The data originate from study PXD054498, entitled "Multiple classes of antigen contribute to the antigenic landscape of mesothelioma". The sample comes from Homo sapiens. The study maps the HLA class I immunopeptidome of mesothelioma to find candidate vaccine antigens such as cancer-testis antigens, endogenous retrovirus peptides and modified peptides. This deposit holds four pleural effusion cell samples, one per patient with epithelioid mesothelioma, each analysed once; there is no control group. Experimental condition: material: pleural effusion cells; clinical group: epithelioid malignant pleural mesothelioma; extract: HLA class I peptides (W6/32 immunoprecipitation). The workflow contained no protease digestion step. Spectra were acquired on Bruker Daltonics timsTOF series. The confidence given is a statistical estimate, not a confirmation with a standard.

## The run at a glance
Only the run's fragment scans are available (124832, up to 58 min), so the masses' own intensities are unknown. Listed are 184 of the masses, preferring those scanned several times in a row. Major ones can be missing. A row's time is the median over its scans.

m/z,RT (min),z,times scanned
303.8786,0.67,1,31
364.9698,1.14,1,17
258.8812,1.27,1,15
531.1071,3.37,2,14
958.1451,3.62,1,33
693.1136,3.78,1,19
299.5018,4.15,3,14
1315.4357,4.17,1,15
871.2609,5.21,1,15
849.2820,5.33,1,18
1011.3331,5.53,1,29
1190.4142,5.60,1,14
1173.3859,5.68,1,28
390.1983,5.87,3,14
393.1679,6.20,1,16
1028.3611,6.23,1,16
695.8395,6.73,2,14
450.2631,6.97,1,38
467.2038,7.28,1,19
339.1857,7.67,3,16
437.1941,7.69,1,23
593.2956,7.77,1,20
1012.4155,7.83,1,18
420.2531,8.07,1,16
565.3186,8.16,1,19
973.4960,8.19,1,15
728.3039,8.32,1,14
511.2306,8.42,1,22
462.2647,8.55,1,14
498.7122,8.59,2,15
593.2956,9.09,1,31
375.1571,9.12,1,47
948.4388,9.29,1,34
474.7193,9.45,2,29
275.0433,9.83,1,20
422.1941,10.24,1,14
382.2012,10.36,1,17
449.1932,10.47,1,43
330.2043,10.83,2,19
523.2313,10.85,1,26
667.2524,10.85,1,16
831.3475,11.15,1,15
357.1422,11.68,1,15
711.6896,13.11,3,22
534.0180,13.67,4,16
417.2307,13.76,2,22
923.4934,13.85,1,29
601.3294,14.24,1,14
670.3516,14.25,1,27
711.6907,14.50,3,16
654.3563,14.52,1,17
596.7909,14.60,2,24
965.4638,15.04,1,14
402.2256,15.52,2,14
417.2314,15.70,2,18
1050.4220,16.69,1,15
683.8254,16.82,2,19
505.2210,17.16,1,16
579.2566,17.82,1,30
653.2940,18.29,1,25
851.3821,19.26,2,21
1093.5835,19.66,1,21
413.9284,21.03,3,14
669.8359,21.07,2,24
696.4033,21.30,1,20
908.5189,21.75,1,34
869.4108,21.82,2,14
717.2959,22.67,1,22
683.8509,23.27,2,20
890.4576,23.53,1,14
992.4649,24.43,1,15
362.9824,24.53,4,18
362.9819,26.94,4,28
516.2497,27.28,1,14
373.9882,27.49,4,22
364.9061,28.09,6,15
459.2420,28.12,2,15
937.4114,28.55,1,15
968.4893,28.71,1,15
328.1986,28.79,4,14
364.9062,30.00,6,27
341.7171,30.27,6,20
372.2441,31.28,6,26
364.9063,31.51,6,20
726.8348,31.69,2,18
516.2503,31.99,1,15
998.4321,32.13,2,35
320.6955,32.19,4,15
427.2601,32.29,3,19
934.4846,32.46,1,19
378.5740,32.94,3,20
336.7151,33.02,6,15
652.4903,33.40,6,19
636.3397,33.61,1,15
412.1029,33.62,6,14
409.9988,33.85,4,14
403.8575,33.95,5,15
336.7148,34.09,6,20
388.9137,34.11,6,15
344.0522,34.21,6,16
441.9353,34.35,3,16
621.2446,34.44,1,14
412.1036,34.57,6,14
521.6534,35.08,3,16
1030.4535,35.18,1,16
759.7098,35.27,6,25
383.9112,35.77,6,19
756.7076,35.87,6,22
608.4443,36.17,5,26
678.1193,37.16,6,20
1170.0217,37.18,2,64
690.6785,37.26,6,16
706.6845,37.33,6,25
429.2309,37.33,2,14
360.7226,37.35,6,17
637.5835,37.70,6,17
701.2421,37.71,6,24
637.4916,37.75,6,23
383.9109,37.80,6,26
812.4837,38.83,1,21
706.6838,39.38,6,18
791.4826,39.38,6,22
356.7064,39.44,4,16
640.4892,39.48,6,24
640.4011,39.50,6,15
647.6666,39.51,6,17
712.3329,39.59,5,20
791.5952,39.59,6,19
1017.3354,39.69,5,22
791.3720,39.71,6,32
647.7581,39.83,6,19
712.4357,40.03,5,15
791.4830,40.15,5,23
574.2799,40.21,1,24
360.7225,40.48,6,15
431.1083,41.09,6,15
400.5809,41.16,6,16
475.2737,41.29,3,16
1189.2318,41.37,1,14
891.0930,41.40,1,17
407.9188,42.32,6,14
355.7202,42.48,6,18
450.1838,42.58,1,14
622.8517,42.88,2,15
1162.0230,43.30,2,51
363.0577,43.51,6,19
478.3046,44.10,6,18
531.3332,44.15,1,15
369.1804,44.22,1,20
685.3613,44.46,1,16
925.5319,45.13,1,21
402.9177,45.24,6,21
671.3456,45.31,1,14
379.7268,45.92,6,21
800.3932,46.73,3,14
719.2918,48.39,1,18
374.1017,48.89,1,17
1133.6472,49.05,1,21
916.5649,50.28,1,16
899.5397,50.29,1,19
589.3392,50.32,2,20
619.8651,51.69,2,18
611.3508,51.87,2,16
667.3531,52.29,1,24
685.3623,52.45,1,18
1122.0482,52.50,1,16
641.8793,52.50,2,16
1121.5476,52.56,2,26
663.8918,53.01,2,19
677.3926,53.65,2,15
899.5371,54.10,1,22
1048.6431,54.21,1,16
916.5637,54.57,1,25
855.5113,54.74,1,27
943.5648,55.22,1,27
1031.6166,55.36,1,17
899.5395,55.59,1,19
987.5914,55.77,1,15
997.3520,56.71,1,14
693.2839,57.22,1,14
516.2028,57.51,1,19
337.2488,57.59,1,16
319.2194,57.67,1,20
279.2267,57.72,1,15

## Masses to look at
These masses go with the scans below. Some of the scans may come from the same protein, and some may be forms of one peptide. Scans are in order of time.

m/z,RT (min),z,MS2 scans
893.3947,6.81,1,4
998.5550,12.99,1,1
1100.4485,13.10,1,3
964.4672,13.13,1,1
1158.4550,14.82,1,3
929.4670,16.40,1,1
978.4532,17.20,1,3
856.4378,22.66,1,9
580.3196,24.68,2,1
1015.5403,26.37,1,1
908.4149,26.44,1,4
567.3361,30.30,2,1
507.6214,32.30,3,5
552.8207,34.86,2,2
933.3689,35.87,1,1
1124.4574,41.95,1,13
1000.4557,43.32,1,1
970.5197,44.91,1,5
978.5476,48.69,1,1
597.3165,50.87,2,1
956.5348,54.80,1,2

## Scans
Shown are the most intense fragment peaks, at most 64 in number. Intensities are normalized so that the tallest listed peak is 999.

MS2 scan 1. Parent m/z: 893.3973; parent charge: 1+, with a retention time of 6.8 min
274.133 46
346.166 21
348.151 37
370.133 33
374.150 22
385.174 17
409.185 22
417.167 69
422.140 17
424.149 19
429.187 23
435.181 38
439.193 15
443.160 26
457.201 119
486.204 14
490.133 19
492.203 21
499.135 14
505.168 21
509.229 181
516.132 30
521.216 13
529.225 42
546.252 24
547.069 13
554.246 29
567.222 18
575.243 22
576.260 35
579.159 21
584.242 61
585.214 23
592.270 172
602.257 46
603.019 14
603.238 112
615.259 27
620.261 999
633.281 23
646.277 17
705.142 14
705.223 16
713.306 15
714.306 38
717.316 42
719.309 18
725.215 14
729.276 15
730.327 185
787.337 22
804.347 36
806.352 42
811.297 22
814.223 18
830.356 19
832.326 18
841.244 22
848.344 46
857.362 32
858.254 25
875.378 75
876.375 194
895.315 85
Top hit: YPSSGQPSA (99%)
From: Galectin-3 (LGALS3, P17931)
Assignments:
y3	274.13
y6	546.25
y7	633.28
y8	730.33
b3	348.15
b4	435.18
b5	492.20
b6	620.26
b7	717.32
b8	804.35
y4-NH3	385.17
y6-NH3	529.23
y7-H2O	615.26
y8-NH3	713.31
b4-H2O	417.17
b6-H2O	602.26
b6-NH3	603.24
b8-NH3	787.34
a6	592.27
p-H2O	875.38
p-NH3	876.38
internal PSSGQ	457.20
internal PSSGQP	554.25

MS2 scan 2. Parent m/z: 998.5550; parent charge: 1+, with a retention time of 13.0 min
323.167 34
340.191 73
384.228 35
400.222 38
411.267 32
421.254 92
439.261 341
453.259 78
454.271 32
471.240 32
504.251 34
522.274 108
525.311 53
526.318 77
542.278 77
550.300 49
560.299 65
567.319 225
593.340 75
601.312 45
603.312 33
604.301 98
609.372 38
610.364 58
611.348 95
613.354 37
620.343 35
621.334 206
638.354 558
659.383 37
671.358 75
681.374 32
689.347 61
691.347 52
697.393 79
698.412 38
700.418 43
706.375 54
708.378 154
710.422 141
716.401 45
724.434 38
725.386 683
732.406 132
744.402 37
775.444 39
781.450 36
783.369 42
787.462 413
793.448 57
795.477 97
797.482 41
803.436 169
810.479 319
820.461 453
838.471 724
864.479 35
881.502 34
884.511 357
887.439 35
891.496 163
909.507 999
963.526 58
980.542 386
Top hit: NPKVQASLAA (99%)
From: Transcription factor BTF3 (BTF3, P20290)
Assignments:
y6	560.30
y8	787.46
y9	884.51
b3	340.19
b4	439.26
b5	567.32
b6	638.35
b7	725.39
b8	838.47
b9	909.51
b6-H2O	620.34
b6-NH3	621.33
b8-H2O	820.46
b9-H2O	891.50
a4	411.27
a6	610.36
a7	697.39
a8	810.48
a9	881.50
p-H2O	980.54
internal PKVQAS	611.35

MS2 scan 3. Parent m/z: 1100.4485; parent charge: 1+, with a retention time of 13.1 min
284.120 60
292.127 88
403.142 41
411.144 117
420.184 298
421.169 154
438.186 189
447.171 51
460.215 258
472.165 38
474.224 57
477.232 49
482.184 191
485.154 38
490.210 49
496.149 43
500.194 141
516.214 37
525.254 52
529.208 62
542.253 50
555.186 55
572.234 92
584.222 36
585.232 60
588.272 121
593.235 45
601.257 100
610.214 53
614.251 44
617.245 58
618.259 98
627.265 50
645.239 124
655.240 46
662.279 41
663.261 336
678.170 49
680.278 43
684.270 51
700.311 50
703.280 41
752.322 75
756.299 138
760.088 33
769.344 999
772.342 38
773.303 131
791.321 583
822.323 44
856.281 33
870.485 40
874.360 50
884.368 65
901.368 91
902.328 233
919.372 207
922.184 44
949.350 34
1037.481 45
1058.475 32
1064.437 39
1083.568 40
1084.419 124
Top hit: ESDPAYQQY (99%)
From: Protein disulfide-isomerase A4 (PDIA4, P13667)
Assignments:
y4	601.26
y6	769.34
y7	884.37
b5	500.19
b6	663.26
b7	791.32
b8	919.37
y2-H2O	292.13
y3-H2O	420.18
y4-NH3	584.22
y6-NH3	752.32
b4-H2O	411.14
b5-H2O	482.18
b6-H2O	645.24
b7-H2O	773.30
b8-H2O	901.37
internal DPA	284.12
internal PAYQ	460.22
internal PAYQQ	588.27

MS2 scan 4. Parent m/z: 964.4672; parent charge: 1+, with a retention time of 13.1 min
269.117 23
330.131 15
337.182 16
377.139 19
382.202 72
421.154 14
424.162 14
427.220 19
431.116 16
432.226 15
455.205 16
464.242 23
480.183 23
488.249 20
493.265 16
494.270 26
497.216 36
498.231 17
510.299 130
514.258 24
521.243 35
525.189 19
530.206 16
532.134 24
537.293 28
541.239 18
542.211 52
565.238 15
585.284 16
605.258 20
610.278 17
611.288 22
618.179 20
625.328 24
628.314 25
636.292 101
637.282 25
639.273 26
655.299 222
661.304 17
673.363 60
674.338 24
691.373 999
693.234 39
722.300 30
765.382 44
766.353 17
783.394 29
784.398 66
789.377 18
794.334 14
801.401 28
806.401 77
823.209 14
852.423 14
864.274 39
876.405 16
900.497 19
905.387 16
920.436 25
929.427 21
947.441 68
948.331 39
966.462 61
Top hit: SADPGNLKY (99%)
From: Putative uncharacterized SMG1-like protein (Q6P435)
Assignments:
y4	537.29
y6	691.37
y7	806.40
b6	542.21
b7	655.30
b8	783.39
y6-NH3	674.34
y7-NH3	789.38
b6-NH3	525.19
b7-H2O	637.28
b8-H2O	765.38
p-NH3	947.44
internal PGNL	382.20
internal PGNLK	510.30

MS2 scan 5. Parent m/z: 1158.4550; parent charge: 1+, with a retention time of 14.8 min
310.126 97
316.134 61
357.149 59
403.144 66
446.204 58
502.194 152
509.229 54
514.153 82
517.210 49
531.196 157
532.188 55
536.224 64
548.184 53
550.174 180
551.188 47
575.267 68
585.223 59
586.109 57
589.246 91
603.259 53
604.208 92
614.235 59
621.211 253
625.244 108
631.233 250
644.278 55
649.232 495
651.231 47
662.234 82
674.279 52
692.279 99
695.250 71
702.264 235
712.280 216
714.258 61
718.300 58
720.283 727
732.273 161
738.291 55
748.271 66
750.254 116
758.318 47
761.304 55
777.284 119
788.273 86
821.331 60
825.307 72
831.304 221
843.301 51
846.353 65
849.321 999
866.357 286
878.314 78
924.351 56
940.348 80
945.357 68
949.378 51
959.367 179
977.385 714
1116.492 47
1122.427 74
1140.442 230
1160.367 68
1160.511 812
Top hit: VTDMSDAEQY (99%)
From: Histone acetyltransferase type B catalytic subunit (HAT1, O14929)
Assignments:
y5	625.24
y6	712.28
y7	843.30
b6	649.23
b7	720.28
b8	849.32
b9	977.39
y6-NH3	695.25
y7-H2O	825.31
y8-H2O	940.35
b6-H2O	631.23
b7-H2O	702.26
b8-H2O	831.30
b9-H2O	959.37
a7	692.28
a8	821.33
a9	949.38
p-H2O	1140.44
internal SDAE	403.14

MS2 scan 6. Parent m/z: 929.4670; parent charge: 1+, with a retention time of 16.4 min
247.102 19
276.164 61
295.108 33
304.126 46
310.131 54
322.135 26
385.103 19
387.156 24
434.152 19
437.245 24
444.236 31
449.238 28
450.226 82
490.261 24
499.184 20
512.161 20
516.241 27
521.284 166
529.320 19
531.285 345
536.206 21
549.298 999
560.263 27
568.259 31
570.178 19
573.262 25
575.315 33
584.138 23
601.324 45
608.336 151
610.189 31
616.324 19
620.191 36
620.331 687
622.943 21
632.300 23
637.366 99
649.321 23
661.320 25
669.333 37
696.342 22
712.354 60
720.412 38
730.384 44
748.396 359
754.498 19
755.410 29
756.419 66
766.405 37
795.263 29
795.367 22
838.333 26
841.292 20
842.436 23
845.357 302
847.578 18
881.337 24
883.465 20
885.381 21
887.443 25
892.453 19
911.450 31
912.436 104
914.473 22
Top hit: SSFKVAQY (99%)
From: Chromodomain-helicase-DNA-binding protein 3 (CHD3, Q12873) (or a close relative)
Assignments:
y2	310.13
y5	608.34
y6	755.41
y7	842.44
b3	322.14
b4	450.23
b5	549.30
b6	620.33
b7	748.40
b5-H2O	531.29
b7-H2O	730.38
p-H2O	911.45
p-NH3	912.44
internal FK	276.16

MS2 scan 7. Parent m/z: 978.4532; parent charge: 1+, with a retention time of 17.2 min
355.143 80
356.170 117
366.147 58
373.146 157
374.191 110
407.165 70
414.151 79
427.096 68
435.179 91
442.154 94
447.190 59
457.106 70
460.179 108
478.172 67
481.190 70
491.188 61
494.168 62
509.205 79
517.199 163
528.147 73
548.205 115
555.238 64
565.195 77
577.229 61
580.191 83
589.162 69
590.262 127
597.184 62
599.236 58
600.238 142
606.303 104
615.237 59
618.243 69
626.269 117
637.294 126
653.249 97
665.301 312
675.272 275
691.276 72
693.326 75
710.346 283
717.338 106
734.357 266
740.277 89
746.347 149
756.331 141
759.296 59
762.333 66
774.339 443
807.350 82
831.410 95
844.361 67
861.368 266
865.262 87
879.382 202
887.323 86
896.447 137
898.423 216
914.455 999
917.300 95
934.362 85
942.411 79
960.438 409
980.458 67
Top hit: M[Oxidation]PQSGTGVSV (99%)
From: 26S proteasome non-ATPase regulatory subunit 14 (PSMD14, O00487)
Assignments:
y7	606.30
y8	734.36
y9	831.41
b3	373.15
b4	460.18
b5	517.20
b6	618.24
b7	675.27
b8	774.34
b9	861.37
y8-NH3	717.34
b6-H2O	600.24
b8-CH4SO	710.35
b8-H2O	756.33
a8	746.35
p-CH4SO	914.46
p-H2O	960.44

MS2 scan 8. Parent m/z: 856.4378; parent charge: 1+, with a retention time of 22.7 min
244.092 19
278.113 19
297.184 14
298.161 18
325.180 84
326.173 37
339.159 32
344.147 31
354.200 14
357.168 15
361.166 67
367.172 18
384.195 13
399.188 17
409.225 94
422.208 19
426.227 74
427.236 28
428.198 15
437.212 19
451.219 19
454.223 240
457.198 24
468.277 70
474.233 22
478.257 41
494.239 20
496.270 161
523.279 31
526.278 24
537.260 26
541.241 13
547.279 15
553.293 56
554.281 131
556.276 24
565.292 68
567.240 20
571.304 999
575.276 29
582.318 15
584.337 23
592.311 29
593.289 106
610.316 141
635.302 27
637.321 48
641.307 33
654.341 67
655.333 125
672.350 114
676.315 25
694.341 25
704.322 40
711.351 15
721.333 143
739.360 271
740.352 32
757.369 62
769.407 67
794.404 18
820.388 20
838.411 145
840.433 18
Top hit: SPTPLNEV (99%)
From: Membrane-spanning 4-domains subfamily A member 4A (MS4A4A, Q96JQ5)
Assignments:
y3	361.17
y5	571.30
y6	672.35
y7	769.41
b5	496.27
b6	610.32
b7	739.36
y5-H2O	553.29
y5-NH3	554.28
y6-H2O	654.34
y6-NH3	655.33
b5-H2O	478.26
b6-H2O	592.31
b6-NH3	593.29
b7-H2O	721.33
a5	468.28
a6	582.32
a7	711.35
p-H2O	838.41
internal NE	244.09
internal PLN	325.18
internal LNE-H2O	339.16
internal LNE	357.17
internal TPLN	426.23
internal PLNE	454.22
internal PTPLN	523.28
internal TPLN isotope	427.24
b7 isotope	740.35

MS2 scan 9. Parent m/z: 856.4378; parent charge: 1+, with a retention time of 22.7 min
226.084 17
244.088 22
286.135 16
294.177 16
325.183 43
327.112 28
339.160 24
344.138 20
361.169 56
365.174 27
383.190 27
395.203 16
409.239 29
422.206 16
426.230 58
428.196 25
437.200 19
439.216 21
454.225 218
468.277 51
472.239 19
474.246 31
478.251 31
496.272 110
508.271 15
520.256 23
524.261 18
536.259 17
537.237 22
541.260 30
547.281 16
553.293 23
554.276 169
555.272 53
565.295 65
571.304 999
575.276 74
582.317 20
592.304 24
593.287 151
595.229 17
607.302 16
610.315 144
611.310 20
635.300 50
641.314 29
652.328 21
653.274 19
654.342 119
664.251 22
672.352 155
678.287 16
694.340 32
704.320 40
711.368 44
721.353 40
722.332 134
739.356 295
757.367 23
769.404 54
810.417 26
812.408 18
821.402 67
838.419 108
The same precursor as scan 8 and at about the same time. The peaks in common include that scan's b5, b6, b7, y3, y5, y6 and y7.
Top hit: SPTPLNEV (99%)
From: Membrane-spanning 4-domains subfamily A member 4A (MS4A4A, Q96JQ5)
Assignments:
y3	361.17
y5	571.30
y6	672.35
y7	769.40
b3	286.14
b4	383.19
b5	496.27
b6	610.32
b7	739.36
y5-H2O	553.29
y5-NH3	554.28
y6-H2O	654.34
b6-H2O	592.30
b6-NH3	593.29
b7-H2O	721.35
b7-NH3	722.33
a5	468.28
a6	582.32
a7	711.37
p-H2O	838.42
internal NE-H2O	226.08
internal NE	244.09
internal PLN	325.18
internal PTPL	409.24
internal TPLN	426.23
internal PLNE	454.23
internal PTPLNE	652.33
y5-NH3 isotope	555.27
b6 isotope	611.31

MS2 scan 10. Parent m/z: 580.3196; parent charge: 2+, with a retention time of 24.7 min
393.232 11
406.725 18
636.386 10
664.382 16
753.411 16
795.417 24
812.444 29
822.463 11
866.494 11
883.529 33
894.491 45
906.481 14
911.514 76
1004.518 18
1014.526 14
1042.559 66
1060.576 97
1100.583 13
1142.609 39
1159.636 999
Top hit: RPRATVMVMV (90%)
From: Renin receptor (ATP6AP2, O75787)
Assignments:
y8	906.48
b7	812.44
b7^2+	406.73
b8	911.51
b9	1042.56
b3-NH3	393.23
b6-NH3	664.38
b7-NH3	795.42
b8-NH3	894.49
a8	883.53
p	1159.64

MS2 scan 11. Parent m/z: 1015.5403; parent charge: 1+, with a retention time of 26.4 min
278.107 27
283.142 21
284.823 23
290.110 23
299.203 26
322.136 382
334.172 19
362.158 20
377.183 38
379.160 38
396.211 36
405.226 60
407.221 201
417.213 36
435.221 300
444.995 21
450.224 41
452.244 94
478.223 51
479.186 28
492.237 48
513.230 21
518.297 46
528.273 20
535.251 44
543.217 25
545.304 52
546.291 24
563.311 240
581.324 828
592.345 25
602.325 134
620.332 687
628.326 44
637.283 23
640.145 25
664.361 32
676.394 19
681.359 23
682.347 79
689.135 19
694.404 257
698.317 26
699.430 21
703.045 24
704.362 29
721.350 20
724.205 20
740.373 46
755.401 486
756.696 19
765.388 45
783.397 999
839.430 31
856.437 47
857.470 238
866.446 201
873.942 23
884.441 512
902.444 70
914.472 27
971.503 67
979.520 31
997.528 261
Top hit: TGYLKGYTL (99%)
From: RNA-binding protein 8A (RBM8A, Q9Y5S9)
Assignments:
y3	396.21
y5	581.32
y6	694.40
y7	857.47
b3	322.14
b4	435.22
b5	563.31
b6	620.33
b7	783.40
b8	884.44
y6-H2O	676.39
b4-H2O	417.21
b5-H2O	545.30
b5-NH3	546.29
b6-H2O	602.33
b7-H2O	765.39
a4	407.22
a6	592.35
a7	755.40
a8	856.44
p-H2O	997.53
internal LKG	299.20
internal GYL	334.17
internal KGYT	450.22

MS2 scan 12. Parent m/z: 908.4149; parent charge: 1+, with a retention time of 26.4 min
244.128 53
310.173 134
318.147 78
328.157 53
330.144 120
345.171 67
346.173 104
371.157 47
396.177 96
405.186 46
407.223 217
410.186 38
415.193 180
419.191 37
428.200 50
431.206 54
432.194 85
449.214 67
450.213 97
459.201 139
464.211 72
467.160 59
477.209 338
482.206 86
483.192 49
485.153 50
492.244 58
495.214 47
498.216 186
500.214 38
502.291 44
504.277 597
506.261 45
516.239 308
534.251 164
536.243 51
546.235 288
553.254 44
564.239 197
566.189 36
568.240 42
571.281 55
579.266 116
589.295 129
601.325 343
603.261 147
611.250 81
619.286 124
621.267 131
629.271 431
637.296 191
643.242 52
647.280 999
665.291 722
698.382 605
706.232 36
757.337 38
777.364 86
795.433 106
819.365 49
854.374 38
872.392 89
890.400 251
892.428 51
Top hit: MPTFSTPGA (99%)
From: Neuroblast differentiation-associated protein AHNAK (AHNAK, Q09666)
Assignments:
y3	244.13
y4	345.17
y5	432.19
y6	579.27
y8	777.36
b3	330.14
b4	477.21
b5	564.24
b6	665.29
b8	819.37
b4-H2O	459.20
b5-H2O	546.24
b6-H2O	647.28
a4	449.21
a5	536.24
a6	637.30
p-H2O	890.40
internal PTF-H2O	328.16
internal PTF	346.17
internal PTFST	534.25

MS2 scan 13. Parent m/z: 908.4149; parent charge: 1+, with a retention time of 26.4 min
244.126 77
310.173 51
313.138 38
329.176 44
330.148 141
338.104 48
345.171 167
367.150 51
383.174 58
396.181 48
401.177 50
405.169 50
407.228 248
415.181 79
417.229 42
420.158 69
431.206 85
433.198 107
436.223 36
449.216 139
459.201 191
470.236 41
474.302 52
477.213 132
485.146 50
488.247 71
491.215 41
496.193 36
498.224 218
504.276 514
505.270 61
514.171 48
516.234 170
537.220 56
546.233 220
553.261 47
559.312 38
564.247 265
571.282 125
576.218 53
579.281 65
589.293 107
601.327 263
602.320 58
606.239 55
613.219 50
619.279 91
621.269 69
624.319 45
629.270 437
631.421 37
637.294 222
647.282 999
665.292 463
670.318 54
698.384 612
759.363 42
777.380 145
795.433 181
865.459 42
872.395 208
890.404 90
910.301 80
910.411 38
Same precursor as scan 12 and at about the same time. Shared peaks include that scan's b3, b4, b5, b6, y3, y4 and y8.
Top hit: MPTFSTPGA (99%)
From: Neuroblast differentiation-associated protein AHNAK (AHNAK, Q09666)
Assignments:
y3	244.13
y4	345.17
y6	579.28
y8	777.38
b3	330.15
b4	477.21
b5	564.25
b6	665.29
y8-H2O	759.36
b4-H2O	459.20
b5-H2O	546.23
b6-H2O	647.28
a4	449.22
a6	637.29
p-H2O	890.40

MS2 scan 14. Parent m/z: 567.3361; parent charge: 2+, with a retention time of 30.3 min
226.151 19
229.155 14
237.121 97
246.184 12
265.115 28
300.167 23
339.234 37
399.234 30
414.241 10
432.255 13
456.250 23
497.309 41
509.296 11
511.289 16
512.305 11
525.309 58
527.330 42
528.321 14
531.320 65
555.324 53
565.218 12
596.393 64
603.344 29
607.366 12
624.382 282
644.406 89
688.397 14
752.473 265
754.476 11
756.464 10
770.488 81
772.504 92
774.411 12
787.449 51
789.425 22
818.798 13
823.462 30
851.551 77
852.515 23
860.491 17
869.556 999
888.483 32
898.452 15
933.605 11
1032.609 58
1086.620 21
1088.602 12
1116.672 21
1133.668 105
Top hit: TYPKIWVKV (98%)
From: Complement factor B (CFB, P00751)
Assignments:
y2	246.18
y4	531.32
y5	644.41
y6	772.50
y7	869.56
y8	1032.61
b2	265.12
b5	603.34
b6	789.43
b7	888.48
y2-NH3	229.16
y7-NH3	852.52
a2	237.12
a7	860.49
p	1133.67
internal PK	226.15
internal IW	300.17
internal PKI	339.23
internal IWV	399.23
internal WVK	414.24
internal PKIW	525.31
internal KIWV	527.33
internal PKIWV	624.38
internal PKIWVK	752.47

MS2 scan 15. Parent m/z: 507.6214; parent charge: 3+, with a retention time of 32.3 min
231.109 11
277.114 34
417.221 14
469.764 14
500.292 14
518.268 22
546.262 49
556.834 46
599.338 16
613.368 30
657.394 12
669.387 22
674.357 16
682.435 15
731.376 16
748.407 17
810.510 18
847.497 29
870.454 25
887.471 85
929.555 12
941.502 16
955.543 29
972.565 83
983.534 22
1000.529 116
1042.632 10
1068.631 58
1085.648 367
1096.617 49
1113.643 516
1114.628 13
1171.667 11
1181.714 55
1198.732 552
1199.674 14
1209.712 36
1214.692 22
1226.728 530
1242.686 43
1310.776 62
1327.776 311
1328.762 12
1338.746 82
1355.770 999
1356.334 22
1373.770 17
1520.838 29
Top hit: RPYEKGRLIIEF (99%)
From: DnaJ homolog subfamily A member 1 (DNAJA1, P31689)
Assignments:
y7	847.50
b3	417.22
b4	546.26
b5	674.36
b6	731.38
b7	887.47
b9	1113.64
b10	1226.73
b11	1355.77
y2-H2O	277.11
b7-NH3	870.45
b8-NH3	983.53
b9-NH3	1096.62
b11-NH3	1338.75
b11-H2O^2+	669.39
a4	518.27
a9	1085.65
a10	1198.73
a11	1327.78
p	1520.84
b9 isotope	1114.63
a11 isotope	1328.76

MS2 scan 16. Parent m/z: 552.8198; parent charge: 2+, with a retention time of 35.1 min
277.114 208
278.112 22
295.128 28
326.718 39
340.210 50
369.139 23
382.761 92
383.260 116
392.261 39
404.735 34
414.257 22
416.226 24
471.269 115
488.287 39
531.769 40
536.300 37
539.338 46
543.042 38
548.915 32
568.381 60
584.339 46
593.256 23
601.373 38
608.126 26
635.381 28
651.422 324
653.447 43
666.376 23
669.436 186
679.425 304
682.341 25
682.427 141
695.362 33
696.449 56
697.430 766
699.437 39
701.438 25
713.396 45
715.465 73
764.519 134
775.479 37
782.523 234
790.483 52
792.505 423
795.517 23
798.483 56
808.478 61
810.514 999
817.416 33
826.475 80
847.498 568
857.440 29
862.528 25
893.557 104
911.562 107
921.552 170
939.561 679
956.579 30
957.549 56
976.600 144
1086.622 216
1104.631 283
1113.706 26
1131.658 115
Against scan 15, this peptide measures about 416.22 Da lighter. Recurring here: scan 15's y7. Moved by the same mass: that scan's b9 to 697.43 (b6 here), b10 to 810.51 (b7 here), b11 to 939.56 (b8 here).
Top hit: EKGRLIIEF (99%)
From: DnaJ homolog subfamily A member 1 (DNAJA1, P31689)
Assignments:
y2	295.13
y6	790.48
y7	847.50
y8^2+	488.29
b4	471.27
b5	584.34
b6	697.43
b7	810.51
b8	939.56
y2-H2O	277.11
b6-H2O	679.43
b6-H2O^2+	340.21
b7-H2O	792.51
b8-H2O	921.55
a6	669.44
a7	782.52
a8	911.56
p	1104.63
y2-H2O isotope	278.11

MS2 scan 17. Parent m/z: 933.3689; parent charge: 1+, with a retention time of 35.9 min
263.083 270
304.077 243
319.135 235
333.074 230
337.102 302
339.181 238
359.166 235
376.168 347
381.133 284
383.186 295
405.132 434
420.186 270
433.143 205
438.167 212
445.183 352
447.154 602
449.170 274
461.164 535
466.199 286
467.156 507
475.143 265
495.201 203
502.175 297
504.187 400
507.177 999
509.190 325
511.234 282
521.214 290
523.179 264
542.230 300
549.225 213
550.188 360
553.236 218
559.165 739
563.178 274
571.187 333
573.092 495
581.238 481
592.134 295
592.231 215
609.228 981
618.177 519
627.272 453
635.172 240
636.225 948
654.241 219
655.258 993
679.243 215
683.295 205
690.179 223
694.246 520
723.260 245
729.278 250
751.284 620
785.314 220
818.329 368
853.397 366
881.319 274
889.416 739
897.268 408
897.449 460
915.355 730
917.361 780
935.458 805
Top hit: DYGNGFGGF (99%)
From: Heterogeneous nuclear ribonucleoprotein A0 (HNRNPA0, Q13151)
Assignments:
y7	655.26
y8	818.33
b5	507.18
b6	654.24
y6-NH3	581.24
b4-NH3	433.14
b6-H2O	636.23
b7-NH3	694.25
b8-NH3	751.28
p-H2O	915.36
internal NGF	319.14
internal GNGF	376.17

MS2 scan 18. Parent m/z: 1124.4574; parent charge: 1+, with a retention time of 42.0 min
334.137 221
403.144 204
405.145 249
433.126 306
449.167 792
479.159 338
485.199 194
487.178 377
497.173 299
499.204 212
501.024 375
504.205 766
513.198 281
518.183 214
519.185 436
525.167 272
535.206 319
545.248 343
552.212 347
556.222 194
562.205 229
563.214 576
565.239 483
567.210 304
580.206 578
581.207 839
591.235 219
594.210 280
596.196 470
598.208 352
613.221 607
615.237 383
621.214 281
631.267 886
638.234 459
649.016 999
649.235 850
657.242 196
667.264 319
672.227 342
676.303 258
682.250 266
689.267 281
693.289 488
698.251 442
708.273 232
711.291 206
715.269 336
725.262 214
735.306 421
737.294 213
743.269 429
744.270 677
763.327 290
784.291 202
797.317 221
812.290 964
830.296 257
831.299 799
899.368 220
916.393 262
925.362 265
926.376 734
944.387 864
Top hit: FADDMYSLY (99%)
From: Renin receptor (ATP6AP2, O75787)
Assignments:
y4	545.25
y5	676.30
b3	334.14
b4	449.17
b5	580.21
b6	743.27
b7	830.30
b5-H2O	562.21
b6-H2O	725.26
b7-H2O	812.29
b8-H2O	925.36
a5	552.21
a6	715.27

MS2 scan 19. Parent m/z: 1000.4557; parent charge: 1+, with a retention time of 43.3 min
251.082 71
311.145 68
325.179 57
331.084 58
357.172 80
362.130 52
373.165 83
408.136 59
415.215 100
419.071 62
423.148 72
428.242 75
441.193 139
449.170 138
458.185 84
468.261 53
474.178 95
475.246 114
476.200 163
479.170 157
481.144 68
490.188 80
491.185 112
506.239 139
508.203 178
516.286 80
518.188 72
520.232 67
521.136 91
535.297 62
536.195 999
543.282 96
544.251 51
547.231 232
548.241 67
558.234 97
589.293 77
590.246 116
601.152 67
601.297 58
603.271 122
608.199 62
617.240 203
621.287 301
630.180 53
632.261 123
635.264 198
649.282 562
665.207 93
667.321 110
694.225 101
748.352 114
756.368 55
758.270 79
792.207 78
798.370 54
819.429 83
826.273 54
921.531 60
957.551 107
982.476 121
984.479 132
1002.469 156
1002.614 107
Top hit: DYEAGVISF (50%); or DYEAGIVSF (40%)
More than one sequence is compatible with the scan.
Assignments, assuming the first:
b3	408.14
b4	479.17
b5	536.20
b6	635.26
b7	748.35
b5-H2O	518.19
b6-H2O	617.24
a5	508.20
internal EAGV	357.17

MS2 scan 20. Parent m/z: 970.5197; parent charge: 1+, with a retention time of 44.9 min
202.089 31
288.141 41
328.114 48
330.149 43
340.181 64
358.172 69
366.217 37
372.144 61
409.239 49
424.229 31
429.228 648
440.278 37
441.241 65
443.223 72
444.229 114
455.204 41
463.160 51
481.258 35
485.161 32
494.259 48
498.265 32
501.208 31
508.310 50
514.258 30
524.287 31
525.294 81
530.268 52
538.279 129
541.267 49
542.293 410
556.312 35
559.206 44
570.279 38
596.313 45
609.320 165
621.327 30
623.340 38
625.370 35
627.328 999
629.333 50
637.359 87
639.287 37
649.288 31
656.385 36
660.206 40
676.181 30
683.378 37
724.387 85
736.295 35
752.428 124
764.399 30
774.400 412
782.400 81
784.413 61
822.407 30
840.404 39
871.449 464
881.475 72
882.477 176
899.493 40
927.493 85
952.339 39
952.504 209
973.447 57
Top hit: VPFPTPLEA (99%)
From: EKC/KEOPS complex subunit LAGE3 (LAGE3, Q14657)
Assignments:
y4	429.23
y5	530.27
y6	627.33
y7	774.40
y8	871.45
b4	441.24
b5	542.29
b7	752.43
b8	881.48
y6-H2O	609.32
b5-H2O	524.29
b6-H2O	621.33
p-H2O	952.50
internal PLE	340.18
internal PTPL	409.24
internal PFPT	443.22
internal PTPLE	538.28

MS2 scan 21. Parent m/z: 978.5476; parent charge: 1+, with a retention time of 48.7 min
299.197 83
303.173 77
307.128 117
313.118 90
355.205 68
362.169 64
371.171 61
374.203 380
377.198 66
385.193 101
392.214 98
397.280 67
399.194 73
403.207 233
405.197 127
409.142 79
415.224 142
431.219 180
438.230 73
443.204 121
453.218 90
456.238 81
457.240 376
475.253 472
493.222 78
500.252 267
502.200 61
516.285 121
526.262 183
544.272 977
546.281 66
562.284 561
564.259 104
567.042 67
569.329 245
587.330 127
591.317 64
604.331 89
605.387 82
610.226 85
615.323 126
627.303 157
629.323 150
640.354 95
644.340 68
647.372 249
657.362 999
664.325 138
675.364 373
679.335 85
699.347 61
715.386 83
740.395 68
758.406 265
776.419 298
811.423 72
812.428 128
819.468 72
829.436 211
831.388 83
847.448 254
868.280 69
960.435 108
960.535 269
Top hit: PYLTSITAL (99%)
From: Microtubule-associated protein 1A (MAP1A, P78559)
Assignments:
b3	374.20
b4	475.25
b5	562.28
b6	675.36
b7	776.42
b8	847.45
y6-H2O	587.33
b4-H2O	457.24
b5-H2O	544.27
b6-H2O	657.36
b7-H2O	758.41
b8-H2O	829.44
a6	647.37
p-H2O	960.54

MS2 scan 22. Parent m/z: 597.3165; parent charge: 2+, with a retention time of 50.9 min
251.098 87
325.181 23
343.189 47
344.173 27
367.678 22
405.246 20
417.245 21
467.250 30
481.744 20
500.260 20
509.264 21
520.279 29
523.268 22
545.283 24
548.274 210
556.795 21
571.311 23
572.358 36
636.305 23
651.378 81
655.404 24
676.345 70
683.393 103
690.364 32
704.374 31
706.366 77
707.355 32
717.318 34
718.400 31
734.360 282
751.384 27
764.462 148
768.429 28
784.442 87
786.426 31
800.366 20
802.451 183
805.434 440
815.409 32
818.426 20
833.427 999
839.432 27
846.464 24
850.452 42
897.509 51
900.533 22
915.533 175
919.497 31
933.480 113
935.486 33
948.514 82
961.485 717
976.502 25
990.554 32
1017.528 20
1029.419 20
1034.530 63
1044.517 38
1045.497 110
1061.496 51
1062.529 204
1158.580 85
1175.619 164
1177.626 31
Top hit: DYLRWVQTL (99%)
From: Apolipoprotein E (APOE, P02649)
Assignments:
y6	802.45
y7	915.53
b4	548.27
b5	734.36
b5^2+	367.68
b6	833.43
b7	961.49
b8	1062.53
y3-H2O	343.19
y3-NH3	344.17
y6-H2O	784.44
y7-H2O	897.51
b5-NH3	717.32
b6-H2O	815.41
b8-H2O	1044.52
b8-NH3	1045.50
a2	251.10
a4	520.28
a5	706.37
a6	805.43
a7	933.48
a8	1034.53

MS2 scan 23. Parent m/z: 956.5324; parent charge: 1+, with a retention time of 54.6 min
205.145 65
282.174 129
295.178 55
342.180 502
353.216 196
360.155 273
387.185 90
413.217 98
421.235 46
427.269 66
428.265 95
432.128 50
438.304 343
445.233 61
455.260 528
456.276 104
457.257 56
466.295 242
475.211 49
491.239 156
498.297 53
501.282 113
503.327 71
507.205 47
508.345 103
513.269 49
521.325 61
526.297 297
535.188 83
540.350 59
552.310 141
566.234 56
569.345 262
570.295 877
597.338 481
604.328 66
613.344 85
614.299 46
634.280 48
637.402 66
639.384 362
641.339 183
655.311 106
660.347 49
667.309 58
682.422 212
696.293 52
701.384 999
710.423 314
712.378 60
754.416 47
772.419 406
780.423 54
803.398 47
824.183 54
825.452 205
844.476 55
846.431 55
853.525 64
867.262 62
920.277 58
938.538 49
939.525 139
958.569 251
Top hit: LAAPIMLDL (99%)
From: Inositol-3-phosphate synthase 1 (ISYNA1, Q9NPH2)
Assignments:
y4	491.24
y5	604.33
y6	701.38
y7	772.42
b4	353.22
b5	466.30
b6	597.34
b7	710.42
b8	825.45
y7-H2O	754.42
a5	438.30
a6	569.35
a7	682.42
p-H2O	938.54
p-NH3	939.53
internal API	282.17
internal PIM	342.18
internal MLD	360.16
internal APIM	413.22
internal PIML	455.26
internal PIMLD	570.30

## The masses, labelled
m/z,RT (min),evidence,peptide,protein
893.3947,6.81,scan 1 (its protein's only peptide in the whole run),YPSSGQPSA,LGALS3 (rests on one peptide)
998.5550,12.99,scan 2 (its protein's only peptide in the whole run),NPKVQASLAA,BTF3 (rests on one peptide)
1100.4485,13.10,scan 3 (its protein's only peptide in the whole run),ESDPAYQQY,PDIA4 (rests on one peptide)
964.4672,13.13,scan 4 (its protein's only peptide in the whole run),SADPGNLKY,Putative uncharacterized SMG1-like protein (Q6P435) (rests on one peptide)
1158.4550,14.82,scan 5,VTDMSDAEQY,HAT1
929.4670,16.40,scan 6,SSFKVAQY,CHD3 (or a close relative)
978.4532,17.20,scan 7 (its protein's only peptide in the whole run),M[Oxidation]PQSGTGVSV,PSMD14 (rests on one peptide)
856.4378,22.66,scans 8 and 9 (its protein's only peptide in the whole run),SPTPLNEV,MS4A4A (rests on one peptide)
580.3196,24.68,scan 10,RPRATVMVMV,ATP6AP2
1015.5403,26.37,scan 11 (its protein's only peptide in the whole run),TGYLKGYTL,RBM8A (rests on one peptide)
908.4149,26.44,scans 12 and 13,MPTFSTPGA,AHNAK
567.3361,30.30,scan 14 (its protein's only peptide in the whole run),TYPKIWVKV,CFB (rests on one peptide)
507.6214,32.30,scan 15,RPYEKGRLIIEF,DNAJA1
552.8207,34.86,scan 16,EKGRLIIEF,DNAJA1
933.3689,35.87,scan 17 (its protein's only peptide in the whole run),DYGNGFGGF,HNRNPA0 (rests on one peptide)
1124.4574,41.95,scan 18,FADDMYSLY,ATP6AP2
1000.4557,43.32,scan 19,DYEAGVISF (uncertain),-
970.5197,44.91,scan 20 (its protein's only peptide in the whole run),VPFPTPLEA,LAGE3 (rests on one peptide)
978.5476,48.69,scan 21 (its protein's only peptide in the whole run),PYLTSITAL,MAP1A (rests on one peptide)
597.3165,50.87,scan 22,DYLRWVQTL,APOE
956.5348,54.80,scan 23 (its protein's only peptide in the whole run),LAAPIMLDL,ISYNA1 (rests on one peptide)

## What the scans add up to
- Scans 10 and 18: 2 peptides of Renin receptor (ATP6AP2, O75787). These scans cover residues 71-80 and 247-255 of its 350 residues.
- Scans 15 and 16: 2 peptides of DnaJ homolog subfamily A member 1 (DNAJA1, P31689). These scans cover residues 313-324 of its 397 residues.